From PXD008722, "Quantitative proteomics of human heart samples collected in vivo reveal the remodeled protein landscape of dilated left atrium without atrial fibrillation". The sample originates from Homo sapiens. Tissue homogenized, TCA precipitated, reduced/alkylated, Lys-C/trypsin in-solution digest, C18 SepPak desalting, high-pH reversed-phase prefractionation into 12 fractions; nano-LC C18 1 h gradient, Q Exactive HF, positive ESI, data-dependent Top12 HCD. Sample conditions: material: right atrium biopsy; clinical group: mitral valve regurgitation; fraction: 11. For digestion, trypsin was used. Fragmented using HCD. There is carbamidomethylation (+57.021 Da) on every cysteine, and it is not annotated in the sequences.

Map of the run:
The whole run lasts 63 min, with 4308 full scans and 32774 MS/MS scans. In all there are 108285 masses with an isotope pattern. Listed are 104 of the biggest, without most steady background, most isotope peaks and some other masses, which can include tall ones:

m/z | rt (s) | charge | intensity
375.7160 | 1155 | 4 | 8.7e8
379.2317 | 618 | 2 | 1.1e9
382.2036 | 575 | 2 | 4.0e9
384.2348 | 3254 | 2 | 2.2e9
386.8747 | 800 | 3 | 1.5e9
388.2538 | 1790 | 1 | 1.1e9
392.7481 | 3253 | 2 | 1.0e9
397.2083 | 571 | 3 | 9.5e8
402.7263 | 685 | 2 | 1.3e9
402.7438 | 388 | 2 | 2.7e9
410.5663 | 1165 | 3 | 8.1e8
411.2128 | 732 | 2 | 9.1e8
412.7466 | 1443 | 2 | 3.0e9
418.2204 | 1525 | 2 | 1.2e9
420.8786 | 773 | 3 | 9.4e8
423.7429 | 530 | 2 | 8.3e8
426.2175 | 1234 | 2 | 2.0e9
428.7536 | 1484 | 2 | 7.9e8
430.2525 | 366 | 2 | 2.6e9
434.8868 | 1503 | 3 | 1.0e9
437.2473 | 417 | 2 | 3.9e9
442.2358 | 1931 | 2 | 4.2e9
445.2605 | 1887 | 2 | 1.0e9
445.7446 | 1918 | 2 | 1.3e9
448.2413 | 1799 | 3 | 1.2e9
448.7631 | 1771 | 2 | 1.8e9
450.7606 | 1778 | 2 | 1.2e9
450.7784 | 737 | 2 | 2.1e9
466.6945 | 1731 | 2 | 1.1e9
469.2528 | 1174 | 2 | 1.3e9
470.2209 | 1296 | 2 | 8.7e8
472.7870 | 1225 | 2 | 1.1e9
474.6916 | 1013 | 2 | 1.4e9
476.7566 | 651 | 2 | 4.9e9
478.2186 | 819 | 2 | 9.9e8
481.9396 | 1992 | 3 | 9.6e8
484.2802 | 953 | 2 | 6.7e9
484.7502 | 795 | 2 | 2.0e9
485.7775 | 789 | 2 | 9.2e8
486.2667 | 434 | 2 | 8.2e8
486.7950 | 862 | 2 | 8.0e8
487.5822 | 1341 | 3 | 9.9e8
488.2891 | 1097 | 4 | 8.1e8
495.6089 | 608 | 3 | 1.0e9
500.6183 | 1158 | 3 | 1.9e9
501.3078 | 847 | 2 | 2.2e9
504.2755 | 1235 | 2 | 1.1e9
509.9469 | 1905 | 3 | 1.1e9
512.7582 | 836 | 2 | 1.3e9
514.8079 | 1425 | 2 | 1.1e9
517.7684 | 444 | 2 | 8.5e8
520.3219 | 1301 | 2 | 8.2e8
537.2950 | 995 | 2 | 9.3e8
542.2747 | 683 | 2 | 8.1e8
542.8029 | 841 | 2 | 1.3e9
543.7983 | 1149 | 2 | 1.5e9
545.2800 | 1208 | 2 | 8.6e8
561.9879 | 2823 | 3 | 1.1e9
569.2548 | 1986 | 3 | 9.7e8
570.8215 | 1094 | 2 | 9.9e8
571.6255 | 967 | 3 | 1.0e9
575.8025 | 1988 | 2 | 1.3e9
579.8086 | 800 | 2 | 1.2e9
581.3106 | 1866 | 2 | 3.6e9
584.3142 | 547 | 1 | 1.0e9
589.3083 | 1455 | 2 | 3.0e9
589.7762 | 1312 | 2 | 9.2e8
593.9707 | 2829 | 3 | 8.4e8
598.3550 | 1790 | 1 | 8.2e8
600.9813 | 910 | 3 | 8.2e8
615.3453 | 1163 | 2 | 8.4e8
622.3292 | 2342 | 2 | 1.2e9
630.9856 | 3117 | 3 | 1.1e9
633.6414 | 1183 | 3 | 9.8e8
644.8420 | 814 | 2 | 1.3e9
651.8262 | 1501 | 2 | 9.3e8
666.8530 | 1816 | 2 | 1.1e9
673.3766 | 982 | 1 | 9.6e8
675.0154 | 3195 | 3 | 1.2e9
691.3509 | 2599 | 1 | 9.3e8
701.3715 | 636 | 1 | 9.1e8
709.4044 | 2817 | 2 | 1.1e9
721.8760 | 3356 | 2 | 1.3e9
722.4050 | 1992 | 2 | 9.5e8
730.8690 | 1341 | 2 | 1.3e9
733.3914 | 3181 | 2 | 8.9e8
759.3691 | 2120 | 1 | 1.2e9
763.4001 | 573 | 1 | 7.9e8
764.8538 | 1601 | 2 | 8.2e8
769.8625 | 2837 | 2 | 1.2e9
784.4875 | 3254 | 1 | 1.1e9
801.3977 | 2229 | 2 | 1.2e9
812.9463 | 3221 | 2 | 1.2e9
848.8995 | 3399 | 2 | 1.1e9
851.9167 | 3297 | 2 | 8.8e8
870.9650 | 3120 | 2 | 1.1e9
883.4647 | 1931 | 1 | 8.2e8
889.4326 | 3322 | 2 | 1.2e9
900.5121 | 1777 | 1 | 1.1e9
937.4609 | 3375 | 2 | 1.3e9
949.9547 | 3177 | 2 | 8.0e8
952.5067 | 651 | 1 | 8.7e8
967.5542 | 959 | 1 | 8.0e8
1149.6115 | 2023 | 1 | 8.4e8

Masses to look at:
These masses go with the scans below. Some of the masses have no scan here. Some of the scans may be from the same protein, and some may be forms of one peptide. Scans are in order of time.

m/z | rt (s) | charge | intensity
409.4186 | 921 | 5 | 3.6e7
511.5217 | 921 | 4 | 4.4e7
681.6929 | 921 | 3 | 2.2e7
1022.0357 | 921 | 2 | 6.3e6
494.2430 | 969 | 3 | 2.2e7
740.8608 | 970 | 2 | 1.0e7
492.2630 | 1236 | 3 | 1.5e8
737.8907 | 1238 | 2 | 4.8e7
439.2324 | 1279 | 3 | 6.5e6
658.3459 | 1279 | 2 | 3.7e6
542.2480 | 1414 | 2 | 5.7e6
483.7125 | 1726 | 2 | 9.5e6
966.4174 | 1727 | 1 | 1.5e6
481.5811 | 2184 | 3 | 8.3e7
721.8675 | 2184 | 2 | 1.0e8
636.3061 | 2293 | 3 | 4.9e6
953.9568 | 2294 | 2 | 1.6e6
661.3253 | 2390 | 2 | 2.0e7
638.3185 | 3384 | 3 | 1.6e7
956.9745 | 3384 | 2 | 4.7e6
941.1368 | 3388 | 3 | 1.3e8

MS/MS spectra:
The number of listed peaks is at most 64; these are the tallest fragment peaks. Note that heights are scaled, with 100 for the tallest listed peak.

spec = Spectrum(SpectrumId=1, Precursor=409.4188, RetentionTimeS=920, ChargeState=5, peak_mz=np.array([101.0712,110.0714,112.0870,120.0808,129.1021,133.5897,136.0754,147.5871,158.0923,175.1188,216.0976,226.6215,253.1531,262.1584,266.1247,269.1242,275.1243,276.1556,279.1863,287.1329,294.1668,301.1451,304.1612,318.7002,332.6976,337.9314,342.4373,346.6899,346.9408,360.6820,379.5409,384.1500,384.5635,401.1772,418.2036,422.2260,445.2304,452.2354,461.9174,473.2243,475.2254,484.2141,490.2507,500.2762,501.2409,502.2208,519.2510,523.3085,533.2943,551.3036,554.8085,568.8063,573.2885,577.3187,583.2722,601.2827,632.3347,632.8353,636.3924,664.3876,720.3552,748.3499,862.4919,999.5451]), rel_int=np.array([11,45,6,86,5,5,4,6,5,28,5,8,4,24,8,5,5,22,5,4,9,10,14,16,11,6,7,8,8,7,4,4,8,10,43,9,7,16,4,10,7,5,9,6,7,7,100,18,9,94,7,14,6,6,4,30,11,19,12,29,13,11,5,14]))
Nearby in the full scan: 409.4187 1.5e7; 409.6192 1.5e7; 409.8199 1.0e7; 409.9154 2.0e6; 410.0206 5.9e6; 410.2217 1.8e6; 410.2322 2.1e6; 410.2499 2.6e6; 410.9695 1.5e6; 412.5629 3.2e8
Best hit: RHTGVIPTHHQFITNER (confidence 0.99)
Matched peaks: 519.2510 [y4] | 551.3036 [b5] | 120.0808 [immonium F] | 110.0714 [immonium H] | 418.2036 [y3] | 601.2827 [int. PTHHQ] | 664.3876 [b6] | 175.1188 [y1] | 276.1556 [b5²⁺] | 632.8353 [b11²⁺] | 523.3085 [a5] | 452.2354 [b4] | 304.1612 [y2] | 568.8063 [b10²⁺] | 999.5451 [b9] | 636.3924 [a6] | 332.6976 [b6²⁺] | 748.3499 [int. PTHHQF] | 632.3347 [y5] | 101.0712 [immonium Q] | 473.2243 [int. PTHH] | 401.1772 [y3-NH3] | 533.2943 [b5-H2O] | 422.2260 [b11³⁺] | 294.1668 [b2] | 266.1247 [int. HQ] | 226.6215 [b4²⁺] | 501.2409 [y4-H2O] | 502.2208 [y4-NH3] | 445.2304 [y7-H2O²⁺] | 500.2762 [b9²⁺] | 147.5871 [b2²⁺] | 112.0870 [immonium R-NH3] | 275.1243 [int. HH] | 862.4919 [b8] | 158.0923 [y1-NH3] | 216.0976 [int. TN] | 287.1329 [y2-NH3] | 379.5409 [b10³⁺]

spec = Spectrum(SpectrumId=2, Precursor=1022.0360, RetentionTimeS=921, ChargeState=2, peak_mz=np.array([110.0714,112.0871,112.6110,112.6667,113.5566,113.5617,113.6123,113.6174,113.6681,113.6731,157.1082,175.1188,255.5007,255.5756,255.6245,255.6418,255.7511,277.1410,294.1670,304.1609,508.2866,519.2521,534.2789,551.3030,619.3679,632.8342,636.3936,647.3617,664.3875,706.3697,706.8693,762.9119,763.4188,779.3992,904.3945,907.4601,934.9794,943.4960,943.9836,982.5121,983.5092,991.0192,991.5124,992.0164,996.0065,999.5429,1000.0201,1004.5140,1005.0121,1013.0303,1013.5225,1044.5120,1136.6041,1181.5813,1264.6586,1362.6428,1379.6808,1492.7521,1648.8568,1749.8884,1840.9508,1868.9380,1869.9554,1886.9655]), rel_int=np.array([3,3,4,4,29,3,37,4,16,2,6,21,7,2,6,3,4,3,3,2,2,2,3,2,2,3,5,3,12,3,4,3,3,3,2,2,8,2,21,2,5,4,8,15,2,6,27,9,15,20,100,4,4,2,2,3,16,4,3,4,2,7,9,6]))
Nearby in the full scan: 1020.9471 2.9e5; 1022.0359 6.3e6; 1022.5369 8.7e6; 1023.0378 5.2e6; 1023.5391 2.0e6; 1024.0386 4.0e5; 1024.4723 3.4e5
Same neutral mass as scan 1, in a different charge state and at about the same time. The peaks in common include scan 1's b2, b5, b6, b9, b11²⁺, y1, y2 and y4.
Best hit: RHTGVIPTHHQFITNER (confidence 0.99)
Matched peaks: 1013.5225 [parent-NH3²⁺] | 175.1188 [y1] | 943.9836 [y16²⁺] | 1013.0303 [parent-H2O²⁺] | 1379.6808 [y11] | 664.3875 [b6] | 1869.9554 [b16 iso1] | 934.9794 [b16²⁺] | 1868.9380 [b16] | 999.5429 [b9] | 1886.9655 [y16] | 157.1082 [y1-H2O] | 636.3936 [a6] | 1044.5120 [y8] | 1749.8884 [y15] | 1136.6041 [b10] | 1492.7521 [y12] | 706.8693 [b12²⁺ iso1] | 647.3617 [b6-NH3] | 706.3697 [b12²⁺] | 110.0714 [immonium H] | 277.1410 [b2-NH3] | 632.8342 [b11²⁺] | 763.4188 [b13²⁺ iso1] | 112.0871 [immonium R-NH3] | 1362.6428 [y11-NH3] | 779.3992 [y6] | 294.1670 [b2] | 1648.8568 [y14] | 534.2789 [b5-NH3] | 762.9119 [b13²⁺] | 907.4601 [y7] | 1181.5813 [y9] | 551.3030 [b5] | 519.2521 [y4] | 1264.6586 [b11] | 304.1609 [y2] | 982.5121 [b9-NH3] | 1840.9508 [a16]

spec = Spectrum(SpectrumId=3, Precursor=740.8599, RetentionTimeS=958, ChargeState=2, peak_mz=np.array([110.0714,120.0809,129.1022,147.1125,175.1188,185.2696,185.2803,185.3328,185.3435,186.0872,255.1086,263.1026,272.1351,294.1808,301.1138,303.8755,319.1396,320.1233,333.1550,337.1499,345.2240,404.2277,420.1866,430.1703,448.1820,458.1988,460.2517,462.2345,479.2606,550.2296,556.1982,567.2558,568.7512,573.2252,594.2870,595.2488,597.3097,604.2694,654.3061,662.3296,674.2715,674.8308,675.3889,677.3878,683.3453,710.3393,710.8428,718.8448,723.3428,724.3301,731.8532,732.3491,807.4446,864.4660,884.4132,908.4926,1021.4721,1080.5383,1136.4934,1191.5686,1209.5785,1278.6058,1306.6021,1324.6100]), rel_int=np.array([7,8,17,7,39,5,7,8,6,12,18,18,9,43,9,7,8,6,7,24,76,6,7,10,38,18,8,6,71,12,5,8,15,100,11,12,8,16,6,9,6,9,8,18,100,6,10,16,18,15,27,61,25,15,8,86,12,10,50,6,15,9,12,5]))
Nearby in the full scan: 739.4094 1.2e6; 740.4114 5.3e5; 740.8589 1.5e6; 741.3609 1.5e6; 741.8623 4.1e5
Best hit: DREGDTPLHDAVR (confidence 0.99)
Matched peaks: 573.2252 [b5] | 683.3453 [y12²⁺] | 908.4926 [y8] | 345.2240 [y3] | 732.3491 [parent-NH3²⁺] | 1136.4934 [b10] | 175.1188 [y1] | 731.8532 [parent-H2O²⁺] | 807.4446 [y7] | 255.1086 [b2-NH3] | 458.1988 [b4] | 604.2694 [b11²⁺] | 568.7512 [b10²⁺] | 1209.5785 [y11] | 1306.6021 [b12] | 1021.4721 [b9] | 1080.5383 [y10] | 1278.6058 [a12] | 272.1351 [b2] | 674.8308 [y12-NH3²⁺] | 884.4132 [b8] | 460.2517 [y4] | 597.3097 [y5] | 110.0714 [immonium H] | 1191.5686 [y11-H2O] | 674.2715 [b6] | 404.2277 [y7²⁺] | 556.1982 [b5-NH3]

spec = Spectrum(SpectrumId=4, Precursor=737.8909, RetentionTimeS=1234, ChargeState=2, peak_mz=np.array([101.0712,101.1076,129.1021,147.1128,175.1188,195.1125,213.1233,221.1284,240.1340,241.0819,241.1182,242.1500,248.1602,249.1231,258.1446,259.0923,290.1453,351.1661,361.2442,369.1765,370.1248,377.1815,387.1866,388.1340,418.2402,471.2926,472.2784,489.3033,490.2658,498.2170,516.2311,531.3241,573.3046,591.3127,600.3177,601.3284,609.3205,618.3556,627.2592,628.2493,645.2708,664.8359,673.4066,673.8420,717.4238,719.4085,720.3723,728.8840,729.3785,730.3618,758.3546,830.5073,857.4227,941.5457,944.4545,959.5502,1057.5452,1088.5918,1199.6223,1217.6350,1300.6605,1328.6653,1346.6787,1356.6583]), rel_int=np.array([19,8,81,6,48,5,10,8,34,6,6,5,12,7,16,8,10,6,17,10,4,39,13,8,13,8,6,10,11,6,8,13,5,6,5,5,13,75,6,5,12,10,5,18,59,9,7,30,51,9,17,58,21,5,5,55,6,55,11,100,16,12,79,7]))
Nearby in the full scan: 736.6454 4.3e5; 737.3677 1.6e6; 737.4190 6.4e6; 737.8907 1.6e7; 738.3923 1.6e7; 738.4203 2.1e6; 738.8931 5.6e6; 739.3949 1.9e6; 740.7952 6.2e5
Best hit: KEEEELVSLKDR (confidence 0.99)
Matched peaks: 1217.6350 [y10] | 1346.6787 [y11] | 618.3556 [y5] | 717.4238 [y6] | 830.5073 [y7] | 959.5502 [y8] | 1088.5918 [y9] | 729.3785 [parent-NH3²⁺] | 175.1188 [y1] | 240.1340 [b2-H2O] | 728.8840 [parent-H2O²⁺] | 857.4227 [b7] | 673.8420 [y11²⁺] | 758.3546 [b6] | 1300.6605 [b11] | 258.1446 [b2] | 387.1866 [b3] | 609.3205 [y10²⁺] | 418.2402 [y3] | 531.3241 [y4] | 645.2708 [b5] | 1328.6653 [y11-H2O] | 1199.6223 [y10-H2O] | 290.1453 [y2] | 369.1765 [b3-H2O] | 664.8359 [y11-H2O²⁺] | 730.3618 [a6] | 516.2311 [b4] | 259.0923 [int. EE] | 388.1340 [int. EEE] | 101.1076 [a1] | 1057.5452 [b9] | 627.2592 [b5-H2O] | 241.1182 [b2-NH3] | 498.2170 [b4-H2O] | 241.0819 [int. EE-H2O] | 941.5457 [y8-H2O] | 944.4545 [b8] | 601.3284 [y5-NH3] | 628.2493 [b5-NH3] | 600.3177 [y10-H2O²⁺] | 370.1248 [int. EEE-H2O]

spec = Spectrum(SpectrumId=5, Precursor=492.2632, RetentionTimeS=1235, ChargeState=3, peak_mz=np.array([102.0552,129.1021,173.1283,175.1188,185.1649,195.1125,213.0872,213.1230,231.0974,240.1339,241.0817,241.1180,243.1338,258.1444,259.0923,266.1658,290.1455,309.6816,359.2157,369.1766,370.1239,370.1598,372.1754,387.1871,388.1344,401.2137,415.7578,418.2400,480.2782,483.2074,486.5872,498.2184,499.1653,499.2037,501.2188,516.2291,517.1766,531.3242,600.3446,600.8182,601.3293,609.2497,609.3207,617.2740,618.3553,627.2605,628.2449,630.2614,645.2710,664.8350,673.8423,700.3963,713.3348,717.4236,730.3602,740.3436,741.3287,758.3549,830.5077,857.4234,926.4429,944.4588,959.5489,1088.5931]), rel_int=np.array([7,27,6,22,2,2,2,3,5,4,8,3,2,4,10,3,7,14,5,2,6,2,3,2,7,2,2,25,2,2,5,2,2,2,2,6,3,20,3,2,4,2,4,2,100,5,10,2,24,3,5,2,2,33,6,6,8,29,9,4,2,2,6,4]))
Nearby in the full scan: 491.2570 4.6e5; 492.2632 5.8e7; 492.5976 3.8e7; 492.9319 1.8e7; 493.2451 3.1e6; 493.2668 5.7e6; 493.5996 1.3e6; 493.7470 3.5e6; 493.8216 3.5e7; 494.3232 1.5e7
Same neutral mass as scan 4, at another charge and at about the same time. Shared peaks include scan 4's y4, y5, y6, y7, y8, y9, y10²⁺ and y11²⁺.
Best hit: KEEEELVSLKDR (confidence 0.99)
Matched peaks: 618.3553 [y5] | 717.4236 [y6] | 758.3549 [b6] | 418.2400 [y3] | 645.2710 [b5] | 175.1188 [y1] | 531.3242 [y4] | 309.6816 [y5²⁺] | 259.0923 [int. EE] | 628.2449 [b5-NH3] | 830.5077 [y7] | 241.0817 [int. EE-H2O] | 741.3287 [b6-NH3] | 290.1455 [y2] | 102.0552 [immonium E] | 388.1344 [int. EEE] | 370.1239 [int. EEE-H2O] | 516.2291 [b4] | 959.5489 [y8] | 730.3602 [a6] | 740.3436 [b6-H2O] | 359.2157 [y6²⁺] | 627.2605 [b5-H2O] | 486.5872 [parent-NH3³⁺] | 231.0974 [int. EE-CO] | 673.8423 [y11²⁺] | 601.3293 [y5-NH3] | 1088.5931 [y9] | 857.4234 [b7] | 609.3207 [y10²⁺] | 258.1444 [b2] | 240.1339 [b2-H2O] | 266.1658 [y4²⁺] | 600.3446 [y5-H2O] | 664.8350 [y11-H2O²⁺] | 372.1754 [int. EEL] | 241.1180 [b2-NH3] | 517.1766 [int. EEEE] | 498.2184 [b4-H2O] | 243.1338 [int. EL] | 944.4588 [b8] | 501.2188 [int. EEEL] | 415.7578 [y7²⁺] | 401.2137 [y3-NH3] | 499.2037 [b4-NH3] | 387.1871 [b3] | 369.1766 [b3-H2O] | 926.4429 [b8-H2O] | 617.2740 [a5] | 480.2782 [y8²⁺] | 700.3963 [y6-NH3] | 370.1598 [b3-NH3]

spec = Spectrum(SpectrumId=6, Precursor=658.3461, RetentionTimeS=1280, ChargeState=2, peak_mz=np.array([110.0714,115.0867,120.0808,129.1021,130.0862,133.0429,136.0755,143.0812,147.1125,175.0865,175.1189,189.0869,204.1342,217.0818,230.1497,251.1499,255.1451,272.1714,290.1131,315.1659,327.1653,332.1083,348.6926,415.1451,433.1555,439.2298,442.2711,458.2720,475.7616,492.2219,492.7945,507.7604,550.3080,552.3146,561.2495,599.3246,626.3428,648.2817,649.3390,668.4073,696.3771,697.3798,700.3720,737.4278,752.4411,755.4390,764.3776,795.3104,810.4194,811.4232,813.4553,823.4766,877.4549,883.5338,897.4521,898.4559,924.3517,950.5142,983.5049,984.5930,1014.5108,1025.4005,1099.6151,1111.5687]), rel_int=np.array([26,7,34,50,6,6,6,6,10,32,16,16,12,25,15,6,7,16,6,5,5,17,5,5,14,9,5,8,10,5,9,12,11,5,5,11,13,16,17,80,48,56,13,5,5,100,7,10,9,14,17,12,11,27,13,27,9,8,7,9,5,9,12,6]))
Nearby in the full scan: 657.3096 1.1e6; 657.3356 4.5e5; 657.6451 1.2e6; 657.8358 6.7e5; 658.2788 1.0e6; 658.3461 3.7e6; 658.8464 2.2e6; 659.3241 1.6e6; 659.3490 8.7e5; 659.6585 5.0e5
Best hit: SEDTKSPLSVPR (confidence 0.99)
Matched peaks: 755.4390 [y7] | 668.4073 [y6] | 883.5338 [y8] | 217.0818 [b2] | 649.3390 [parent-H2O²⁺] | 332.1083 [b3] | 648.2817 [b6] | 189.0869 [a2] | 272.1714 [y2] | 175.1189 [y1] | 230.1497 [int. TK] | 433.1555 [b4] | 1099.6151 [y10] | 550.3080 [y10²⁺] | 492.7945 [y9²⁺] | 458.2720 [y4] | 255.1451 [y2-NH3] | 561.2495 [b5] | 737.4278 [y7-H2O] | 442.2711 [y8²⁺] | 415.1451 [b4-H2O]

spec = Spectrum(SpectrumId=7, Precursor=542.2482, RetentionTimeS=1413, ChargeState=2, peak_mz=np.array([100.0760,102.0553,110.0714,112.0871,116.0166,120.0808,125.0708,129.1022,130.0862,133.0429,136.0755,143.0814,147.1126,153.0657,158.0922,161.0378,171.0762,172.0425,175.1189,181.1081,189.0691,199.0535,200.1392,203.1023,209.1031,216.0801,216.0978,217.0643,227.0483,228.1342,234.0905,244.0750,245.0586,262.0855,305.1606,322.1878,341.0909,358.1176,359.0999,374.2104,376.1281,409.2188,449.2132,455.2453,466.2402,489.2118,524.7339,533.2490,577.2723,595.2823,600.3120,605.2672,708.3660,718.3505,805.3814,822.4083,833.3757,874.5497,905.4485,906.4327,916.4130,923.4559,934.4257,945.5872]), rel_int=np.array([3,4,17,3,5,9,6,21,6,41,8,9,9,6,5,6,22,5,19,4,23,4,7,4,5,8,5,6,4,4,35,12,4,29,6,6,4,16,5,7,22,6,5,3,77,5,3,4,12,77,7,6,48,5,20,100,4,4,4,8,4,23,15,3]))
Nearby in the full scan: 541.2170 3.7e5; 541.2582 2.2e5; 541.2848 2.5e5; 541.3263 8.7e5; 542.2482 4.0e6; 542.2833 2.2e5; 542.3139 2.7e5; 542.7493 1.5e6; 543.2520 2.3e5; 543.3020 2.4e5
Best hit: CTNLEGSFR (confidence 0.99)
Matched peaks: 822.4083 [y7] | 595.2823 [y5] | 466.2402 [y4] | 708.3660 [y6] | 133.0429 [a1] | 234.0905 [a2] | 262.0855 [b2] | 923.4559 [y8] | 376.1281 [b3] | 805.3814 [y7-NH3] | 175.1189 [y1] | 358.1176 [b3-H2O] | 577.2723 [y5-H2O] | 244.0750 [b2-H2O] | 120.0808 [immonium F] | 906.4327 [y8-NH3] | 200.1392 [int. NL-CO] | 322.1878 [y2] | 409.2188 [y3] | 305.1606 [y2-NH3] | 359.0999 [b3-NH3] | 158.0922 [y1-NH3] | 489.2118 [b4] | 216.0978 [int. TN] | 449.2132 [y4-NH3] | 228.1342 [int. NL] | 905.4485 [y8-H2O] | 102.0553 [immonium E] | 112.0871 [immonium R-NH3]

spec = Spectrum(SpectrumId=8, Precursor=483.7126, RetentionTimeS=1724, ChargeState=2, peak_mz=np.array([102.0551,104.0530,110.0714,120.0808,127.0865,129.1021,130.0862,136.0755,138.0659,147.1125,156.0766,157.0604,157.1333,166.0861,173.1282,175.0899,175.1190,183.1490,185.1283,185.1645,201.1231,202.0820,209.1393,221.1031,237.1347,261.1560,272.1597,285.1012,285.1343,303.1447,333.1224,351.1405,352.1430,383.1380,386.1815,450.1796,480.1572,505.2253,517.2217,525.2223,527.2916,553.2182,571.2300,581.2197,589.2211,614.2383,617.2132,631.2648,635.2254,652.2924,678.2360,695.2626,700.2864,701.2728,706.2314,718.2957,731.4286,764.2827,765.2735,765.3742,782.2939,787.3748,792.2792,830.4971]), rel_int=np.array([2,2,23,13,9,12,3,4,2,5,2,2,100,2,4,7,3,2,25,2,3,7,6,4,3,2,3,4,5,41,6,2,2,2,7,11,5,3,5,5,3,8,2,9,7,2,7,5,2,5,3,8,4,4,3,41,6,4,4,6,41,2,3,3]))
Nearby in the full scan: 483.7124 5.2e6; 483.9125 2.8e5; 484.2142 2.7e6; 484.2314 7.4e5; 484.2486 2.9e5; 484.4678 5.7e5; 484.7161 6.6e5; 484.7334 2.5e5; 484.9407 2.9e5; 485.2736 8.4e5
Best hit: ALSNMM(ox)HF (confidence 0.98)
Matched peaks: 157.1333 [a2] | 303.1447 [y2] | 782.2939 [y6] | 718.2957 [y6-CH4SO] | 185.1283 [b2] | 110.0714 [immonium H] | 120.0808 [immonium F] | 450.1796 [y3] | 581.2197 [y4] | 695.2626 [y5] | 386.1815 [y3-CH4SO] | 202.0820 [int. SN] | 333.1224 [int. SNM] | 631.2648 [y5-CH4SO] | 480.1572 [int. SNMM(ox)] | 285.1343 [y2-H2O] | 517.2217 [y4-CH4SO] | 173.1282 [int. LS-CO] | 285.1012 [int. M(ox)H] | 764.2827 [y6-H2O] | 765.2735 [y6-NH3] | 201.1231 [int. LS] | 678.2360 [y5-NH3] | 272.1597 [b3] | 104.0530 [immonium M] | 166.0861 [y1] | 383.1380 [y6-NH3²⁺]

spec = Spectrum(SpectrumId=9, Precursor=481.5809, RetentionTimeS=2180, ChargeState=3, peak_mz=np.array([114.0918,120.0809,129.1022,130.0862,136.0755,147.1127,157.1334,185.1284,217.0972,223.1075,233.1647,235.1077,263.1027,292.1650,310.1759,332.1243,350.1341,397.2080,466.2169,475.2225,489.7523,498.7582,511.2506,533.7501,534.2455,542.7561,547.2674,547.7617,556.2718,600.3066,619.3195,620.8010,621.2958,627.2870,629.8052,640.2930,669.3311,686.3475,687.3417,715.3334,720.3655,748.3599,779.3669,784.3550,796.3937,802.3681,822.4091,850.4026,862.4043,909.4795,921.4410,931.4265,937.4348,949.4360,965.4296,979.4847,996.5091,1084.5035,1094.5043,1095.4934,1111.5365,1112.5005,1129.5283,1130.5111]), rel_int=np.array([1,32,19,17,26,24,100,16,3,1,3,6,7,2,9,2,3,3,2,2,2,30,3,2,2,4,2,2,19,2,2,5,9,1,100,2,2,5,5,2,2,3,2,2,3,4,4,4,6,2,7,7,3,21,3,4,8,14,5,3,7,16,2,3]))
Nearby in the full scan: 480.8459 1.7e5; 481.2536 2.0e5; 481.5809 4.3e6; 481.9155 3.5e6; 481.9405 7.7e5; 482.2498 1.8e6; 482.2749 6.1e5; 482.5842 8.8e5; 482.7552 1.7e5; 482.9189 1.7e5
Best hit: AIFDSLRENSYK (confidence 0.99)
Matched peaks: 629.8052 [y10²⁺] | 157.1334 [a2] | 120.0809 [immonium F] | 498.7582 [y8²⁺] | 136.0755 [immonium Y] | 147.1127 [y1] | 129.1022 [y1-H2O] | 556.2718 [y9²⁺] | 130.0862 [y1-NH3] | 185.1284 [b2] | 310.1759 [y2] | 621.2958 [y10-NH3²⁺] | 996.5091 [y8] | 263.1027 [int. FD] | 1111.5365 [y9] | 235.1077 [int. FD-CO] | 620.8010 [y10-H2O²⁺] | 686.3475 [y11²⁺] | 1094.5043 [y9-NH3] | 979.4847 [y8-NH3] | 397.2080 [y3] | 511.2506 [y4] | 796.3937 [y6] | 350.1341 [int. FDS] | 779.3669 [y6-NH3] | 292.1650 [y2-H2O] | 640.2930 [y5] | 909.4795 [y7] | 489.7523 [y8-H2O²⁺] | 547.2674 [y9-H2O²⁺] | 547.7617 [y9-NH3²⁺] | 332.1243 [int. FDS-H2O]

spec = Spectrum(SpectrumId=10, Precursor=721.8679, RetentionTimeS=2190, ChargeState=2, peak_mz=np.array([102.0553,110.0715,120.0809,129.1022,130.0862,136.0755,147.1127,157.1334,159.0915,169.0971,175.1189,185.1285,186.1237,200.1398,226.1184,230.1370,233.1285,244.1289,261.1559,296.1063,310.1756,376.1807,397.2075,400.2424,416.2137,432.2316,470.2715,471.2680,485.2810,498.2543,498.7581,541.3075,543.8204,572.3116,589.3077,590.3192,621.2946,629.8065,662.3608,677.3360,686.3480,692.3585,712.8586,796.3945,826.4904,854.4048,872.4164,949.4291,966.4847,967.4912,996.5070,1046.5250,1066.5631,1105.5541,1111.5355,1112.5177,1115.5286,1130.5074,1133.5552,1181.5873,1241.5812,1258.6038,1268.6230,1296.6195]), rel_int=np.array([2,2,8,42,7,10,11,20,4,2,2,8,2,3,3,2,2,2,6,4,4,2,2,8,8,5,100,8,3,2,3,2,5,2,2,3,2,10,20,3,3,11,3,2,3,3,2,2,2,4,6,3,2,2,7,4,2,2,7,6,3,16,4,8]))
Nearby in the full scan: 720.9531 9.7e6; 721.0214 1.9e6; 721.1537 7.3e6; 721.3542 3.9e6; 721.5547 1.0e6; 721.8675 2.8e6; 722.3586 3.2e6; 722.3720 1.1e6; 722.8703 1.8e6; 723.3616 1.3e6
Same neutral mass as scan 9, in a different charge state and at about the same time. Shared peaks include that scan's y2, y3, y6, y8, y8²⁺, y9, y10²⁺ and y11²⁺.
Best hit: AIFDSLRENSYK (confidence 0.99)
Matched peaks: 129.1022 [y1-H2O] | 157.1334 [a2] | 1258.6038 [y10] | 147.1127 [y1] | 136.0755 [immonium Y] | 629.8065 [y10²⁺] | 185.1285 [b2] | 120.0809 [immonium F] | 1296.6195 [b11] | 130.0862 [y1-NH3] | 1111.5355 [y9] | 1133.5552 [b10] | 996.5070 [y8] | 1268.6230 [a11] | 310.1756 [y2] | 686.3480 [y11²⁺] | 498.7581 [y8²⁺] | 1241.5812 [y10-NH3] | 1046.5250 [b9] | 712.8586 [parent-H2O²⁺] | 677.3360 [y11-H2O²⁺] | 102.0553 [immonium E] | 397.2075 [y3] | 796.3945 [y6] | 621.2946 [y10-NH3²⁺]

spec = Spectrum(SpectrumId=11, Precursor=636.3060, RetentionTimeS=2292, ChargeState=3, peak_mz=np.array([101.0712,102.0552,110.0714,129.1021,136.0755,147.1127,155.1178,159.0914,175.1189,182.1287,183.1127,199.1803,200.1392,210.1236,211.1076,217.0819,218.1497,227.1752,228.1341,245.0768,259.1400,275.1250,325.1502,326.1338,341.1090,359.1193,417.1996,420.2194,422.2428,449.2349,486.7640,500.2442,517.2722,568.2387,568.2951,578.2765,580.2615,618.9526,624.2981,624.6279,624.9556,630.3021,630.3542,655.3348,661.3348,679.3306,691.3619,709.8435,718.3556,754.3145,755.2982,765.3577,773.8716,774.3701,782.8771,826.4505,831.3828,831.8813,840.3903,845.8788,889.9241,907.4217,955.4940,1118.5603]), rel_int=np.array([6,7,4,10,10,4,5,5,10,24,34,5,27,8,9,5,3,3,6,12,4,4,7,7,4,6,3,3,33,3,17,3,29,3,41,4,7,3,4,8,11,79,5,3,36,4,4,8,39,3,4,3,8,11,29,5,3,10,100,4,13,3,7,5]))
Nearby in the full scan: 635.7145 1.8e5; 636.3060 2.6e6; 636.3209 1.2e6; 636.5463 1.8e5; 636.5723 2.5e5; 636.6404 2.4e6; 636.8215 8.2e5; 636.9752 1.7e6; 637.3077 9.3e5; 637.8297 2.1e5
Best hit: QVDENWYEGRIPGTSR (confidence 0.99)
Matched peaks: 840.3903 [y14²⁺] | 630.3021 [parent-H2O³⁺] | 568.2951 [y10²⁺] | 718.3556 [y12²⁺] | 661.3348 [y11²⁺] | 422.2428 [y8²⁺] | 517.2722 [y5] | 782.8771 [y13²⁺] | 200.1392 [a2] | 486.7640 [y9²⁺] | 889.9241 [y15²⁺] | 245.0768 [int. DE] | 774.3701 [y13-NH3²⁺] | 831.8813 [y14-NH3²⁺] | 175.1189 [y1] | 136.0755 [immonium Y] | 211.1076 [b2-NH3] | 210.1236 [b2-H2O] | 709.8435 [y12-NH3²⁺] | 773.8716 [y13-H2O²⁺] | 326.1338 [b3-NH3] | 102.0552 [immonium E] | 955.4940 [y9-NH3] | 325.1502 [b3-H2O] | 359.1193 [int. DEN] | 101.0712 [a1] | 228.1341 [b2] | 826.4505 [y8-NH3] | 630.3542 [y6] | 159.0914 [immonium W] | 217.0819 [int. DE-CO] | 1118.5603 [y10-NH3] | 259.1400 [y5²⁺] | 755.2982 [b6-NH3] | 341.1090 [int. DEN-H2O] | 568.2387 [b5-H2O] | 754.3145 [b6-H2O] | 500.2442 [y5-NH3] | 420.2194 [y4] | 831.3828 [y14-H2O²⁺]
Probable second peptide in the scan: HHAAYVNNLNVTEEKYQEALAK, 4+, precursor 636.32. Ions: 147.1127 [y1] | 218.1497 [y2] | 275.1250 [b2] | 417.1996 [b4] | 580.2615 [b5] | 679.3306 [b6] | 907.4217 [b8]

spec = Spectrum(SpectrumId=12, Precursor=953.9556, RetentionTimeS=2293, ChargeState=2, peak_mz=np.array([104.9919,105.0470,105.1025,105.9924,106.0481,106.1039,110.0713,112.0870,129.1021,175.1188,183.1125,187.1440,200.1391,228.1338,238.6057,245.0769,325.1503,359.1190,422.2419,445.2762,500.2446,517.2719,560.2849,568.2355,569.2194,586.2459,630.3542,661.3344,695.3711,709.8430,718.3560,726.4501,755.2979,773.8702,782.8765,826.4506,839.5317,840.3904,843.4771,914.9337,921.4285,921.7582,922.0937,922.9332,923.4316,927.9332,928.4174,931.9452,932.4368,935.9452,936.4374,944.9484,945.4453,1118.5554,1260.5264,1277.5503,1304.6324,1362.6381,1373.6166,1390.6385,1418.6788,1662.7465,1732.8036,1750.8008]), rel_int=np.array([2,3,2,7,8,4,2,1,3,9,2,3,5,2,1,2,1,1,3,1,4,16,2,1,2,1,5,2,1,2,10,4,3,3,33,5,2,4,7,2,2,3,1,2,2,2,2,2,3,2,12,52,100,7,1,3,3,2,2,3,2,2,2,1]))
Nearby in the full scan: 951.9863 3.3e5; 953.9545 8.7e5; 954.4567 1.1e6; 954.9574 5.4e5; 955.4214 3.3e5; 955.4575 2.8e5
The same neutral mass as scan 11, at another charge and at about the same time. Shared peaks include that scan's y1, y5, y6, y8²⁺, y11²⁺, y12²⁺, y13²⁺ and y14²⁺.
Best hit: QVDENWYEGRIPGTSR (confidence 0.99)
Matched peaks: 945.4453 [parent-NH3²⁺] | 944.9484 [parent-H2O²⁺] | 782.8765 [y13²⁺] | 517.2719 [y5] | 718.3560 [y12²⁺] | 175.1188 [y1] | 843.4771 [y8] | 1118.5554 [y10-NH3] | 826.4506 [y8-NH3] | 630.3542 [y6] | 200.1391 [a2] | 840.3904 [y14²⁺] | 500.2446 [y5-NH3] | 1277.5503 [b10] | 1390.6385 [b11] | 422.2419 [y8²⁺] | 1304.6324 [y11-NH3] | 773.8702 [y13-H2O²⁺] | 755.2979 [b6-NH3] | 1362.6381 [a11] | 1662.7465 [y14-NH3] | 569.2194 [b5-NH3] | 245.0769 [int. DE] | 661.3344 [y11²⁺] | 1732.8036 [b15] | 1373.6166 [b11-NH3] | 1418.6788 [y12-NH3] | 228.1338 [b2] | 709.8430 [y12-NH3²⁺] | 1260.5264 [b10-NH3] | 586.2459 [b5] | 568.2355 [b5-H2O] | 325.1503 [b3-H2O] | 359.1190 [int. DEN] | 112.0870 [immonium R-NH3]

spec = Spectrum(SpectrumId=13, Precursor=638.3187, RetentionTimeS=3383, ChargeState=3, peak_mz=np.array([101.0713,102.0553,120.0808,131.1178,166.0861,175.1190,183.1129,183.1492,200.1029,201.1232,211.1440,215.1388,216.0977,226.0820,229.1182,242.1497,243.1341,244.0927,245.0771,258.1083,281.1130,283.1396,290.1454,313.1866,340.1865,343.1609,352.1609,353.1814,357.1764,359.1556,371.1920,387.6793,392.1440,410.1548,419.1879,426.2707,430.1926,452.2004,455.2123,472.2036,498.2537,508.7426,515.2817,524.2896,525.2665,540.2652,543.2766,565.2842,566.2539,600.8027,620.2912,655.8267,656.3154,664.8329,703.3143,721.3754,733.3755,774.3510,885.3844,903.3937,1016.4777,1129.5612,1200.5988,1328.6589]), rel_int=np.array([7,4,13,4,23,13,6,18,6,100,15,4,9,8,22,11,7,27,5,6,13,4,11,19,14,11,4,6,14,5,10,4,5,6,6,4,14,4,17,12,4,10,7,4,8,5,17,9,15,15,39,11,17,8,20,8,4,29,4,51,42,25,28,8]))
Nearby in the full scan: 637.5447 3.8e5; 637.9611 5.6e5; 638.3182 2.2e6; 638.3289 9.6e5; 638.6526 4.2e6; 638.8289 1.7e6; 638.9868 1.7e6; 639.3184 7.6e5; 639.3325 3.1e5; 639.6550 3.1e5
Best hit: DLNELQALIEAHFEN(deam)R (confidence 0.99)
Matched peaks: 201.1232 [a2] | 903.3937 [y7] | 1016.4777 [y8] | 774.3510 [y6] | 1200.5988 [y10] | 244.0927 [int. NE] | 1129.5612 [y9] | 229.1182 [b2] | 703.3143 [y5] | 313.1866 [int. LQA] | 656.3154 [y11-NH3²⁺] | 600.8027 [y10²⁺] | 566.2539 [y4] | 357.1764 [int. LNE] | 175.1190 [y1] | 120.0808 [immonium F] | 472.2036 [b4] | 242.1497 [int. LQ] | 655.8267 [y11-H2O²⁺] | 343.1609 [b3] | 290.1454 [y2] | 371.1920 [int. ELQ] | 508.7426 [y8²⁺] | 565.2842 [y9²⁺] | 216.0977 [int. NE-CO] | 721.3754 [y12²⁺] | 664.8329 [y11²⁺] | 226.0820 [int. NE-H2O] | 1328.6589 [y11] | 243.1341 [int. EL] | 101.0713 [immonium Q] | 200.1029 [int. QA] | 419.1879 [y3] | 353.1814 [int. ELQ-H2O] | 245.0771 [int. EN(deam)] | 392.1440 [int. FEN(deam)] | 352.1609 [y5²⁺] | 452.2004 [y7²⁺] | 885.3844 [y7-H2O] | 102.0553 [immonium E] | 387.6793 [y6²⁺] | 426.2707 [int. LQAL] | 215.1388 [int. EL-CO]

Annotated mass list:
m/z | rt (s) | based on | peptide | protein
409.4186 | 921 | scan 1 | RHTGVIPTHHQFITNER | SORBS1
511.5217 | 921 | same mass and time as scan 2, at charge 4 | RHTGVIPTHHQFITNER | SORBS1
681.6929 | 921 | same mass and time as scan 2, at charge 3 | RHTGVIPTHHQFITNER | SORBS1
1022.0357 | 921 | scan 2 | RHTGVIPTHHQFITNER | SORBS1
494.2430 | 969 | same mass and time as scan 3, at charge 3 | DREGDTPLHDAVR | ANKRD1
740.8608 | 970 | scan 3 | DREGDTPLHDAVR | ANKRD1
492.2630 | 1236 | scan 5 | KEEEELVSLKDR | TNNT2
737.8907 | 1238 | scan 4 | KEEEELVSLKDR | TNNT2
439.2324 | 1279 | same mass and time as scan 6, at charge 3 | SEDTKSPLSVPR | SORBS1
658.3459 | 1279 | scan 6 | SEDTKSPLSVPR | SORBS1
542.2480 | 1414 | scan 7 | CTNLEGSFR | LTBP2
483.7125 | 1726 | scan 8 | ALSNMM(ox)HF | TNNT2
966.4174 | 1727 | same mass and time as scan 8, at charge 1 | ALSNMM(ox)HF | TNNT2
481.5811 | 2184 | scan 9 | AIFDSLRENSYK | ANKRD1
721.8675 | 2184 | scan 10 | AIFDSLRENSYK | ANKRD1
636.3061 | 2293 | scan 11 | QVDENWYEGRIPGTSR | SORBS1
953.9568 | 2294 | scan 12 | QVDENWYEGRIPGTSR | SORBS1
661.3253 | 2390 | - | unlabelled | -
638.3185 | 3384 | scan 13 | DLNELQALIEAHFEN(deam)R | TNNT2
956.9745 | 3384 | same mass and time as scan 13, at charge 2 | DLNELQALIEAHFEN(deam)R | TNNT2
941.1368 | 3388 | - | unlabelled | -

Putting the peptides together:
- Scans 1, 2, 6, 11 and 12: 3 peptides of Sorbin and SH3 domain-containing protein 1 (SORBS1, Q9BX66). These scans cover residues 467-478, 760-776 and 899-914 of its 1292 residues.
- Scans 3, 9 and 10: 2 peptides of Ankyrin repeat domain-containing protein 1 (ANKRD1, Q15327). These scans cover residues 249-261 and 301-312 of its 319 residues.
- Scans 4, 5, 8 and 13: 3 peptides of Troponin T, cardiac muscle (TNNT2, P45379). These scans cover residues 108-123, 125-136 and 187-194 of its 298 residues.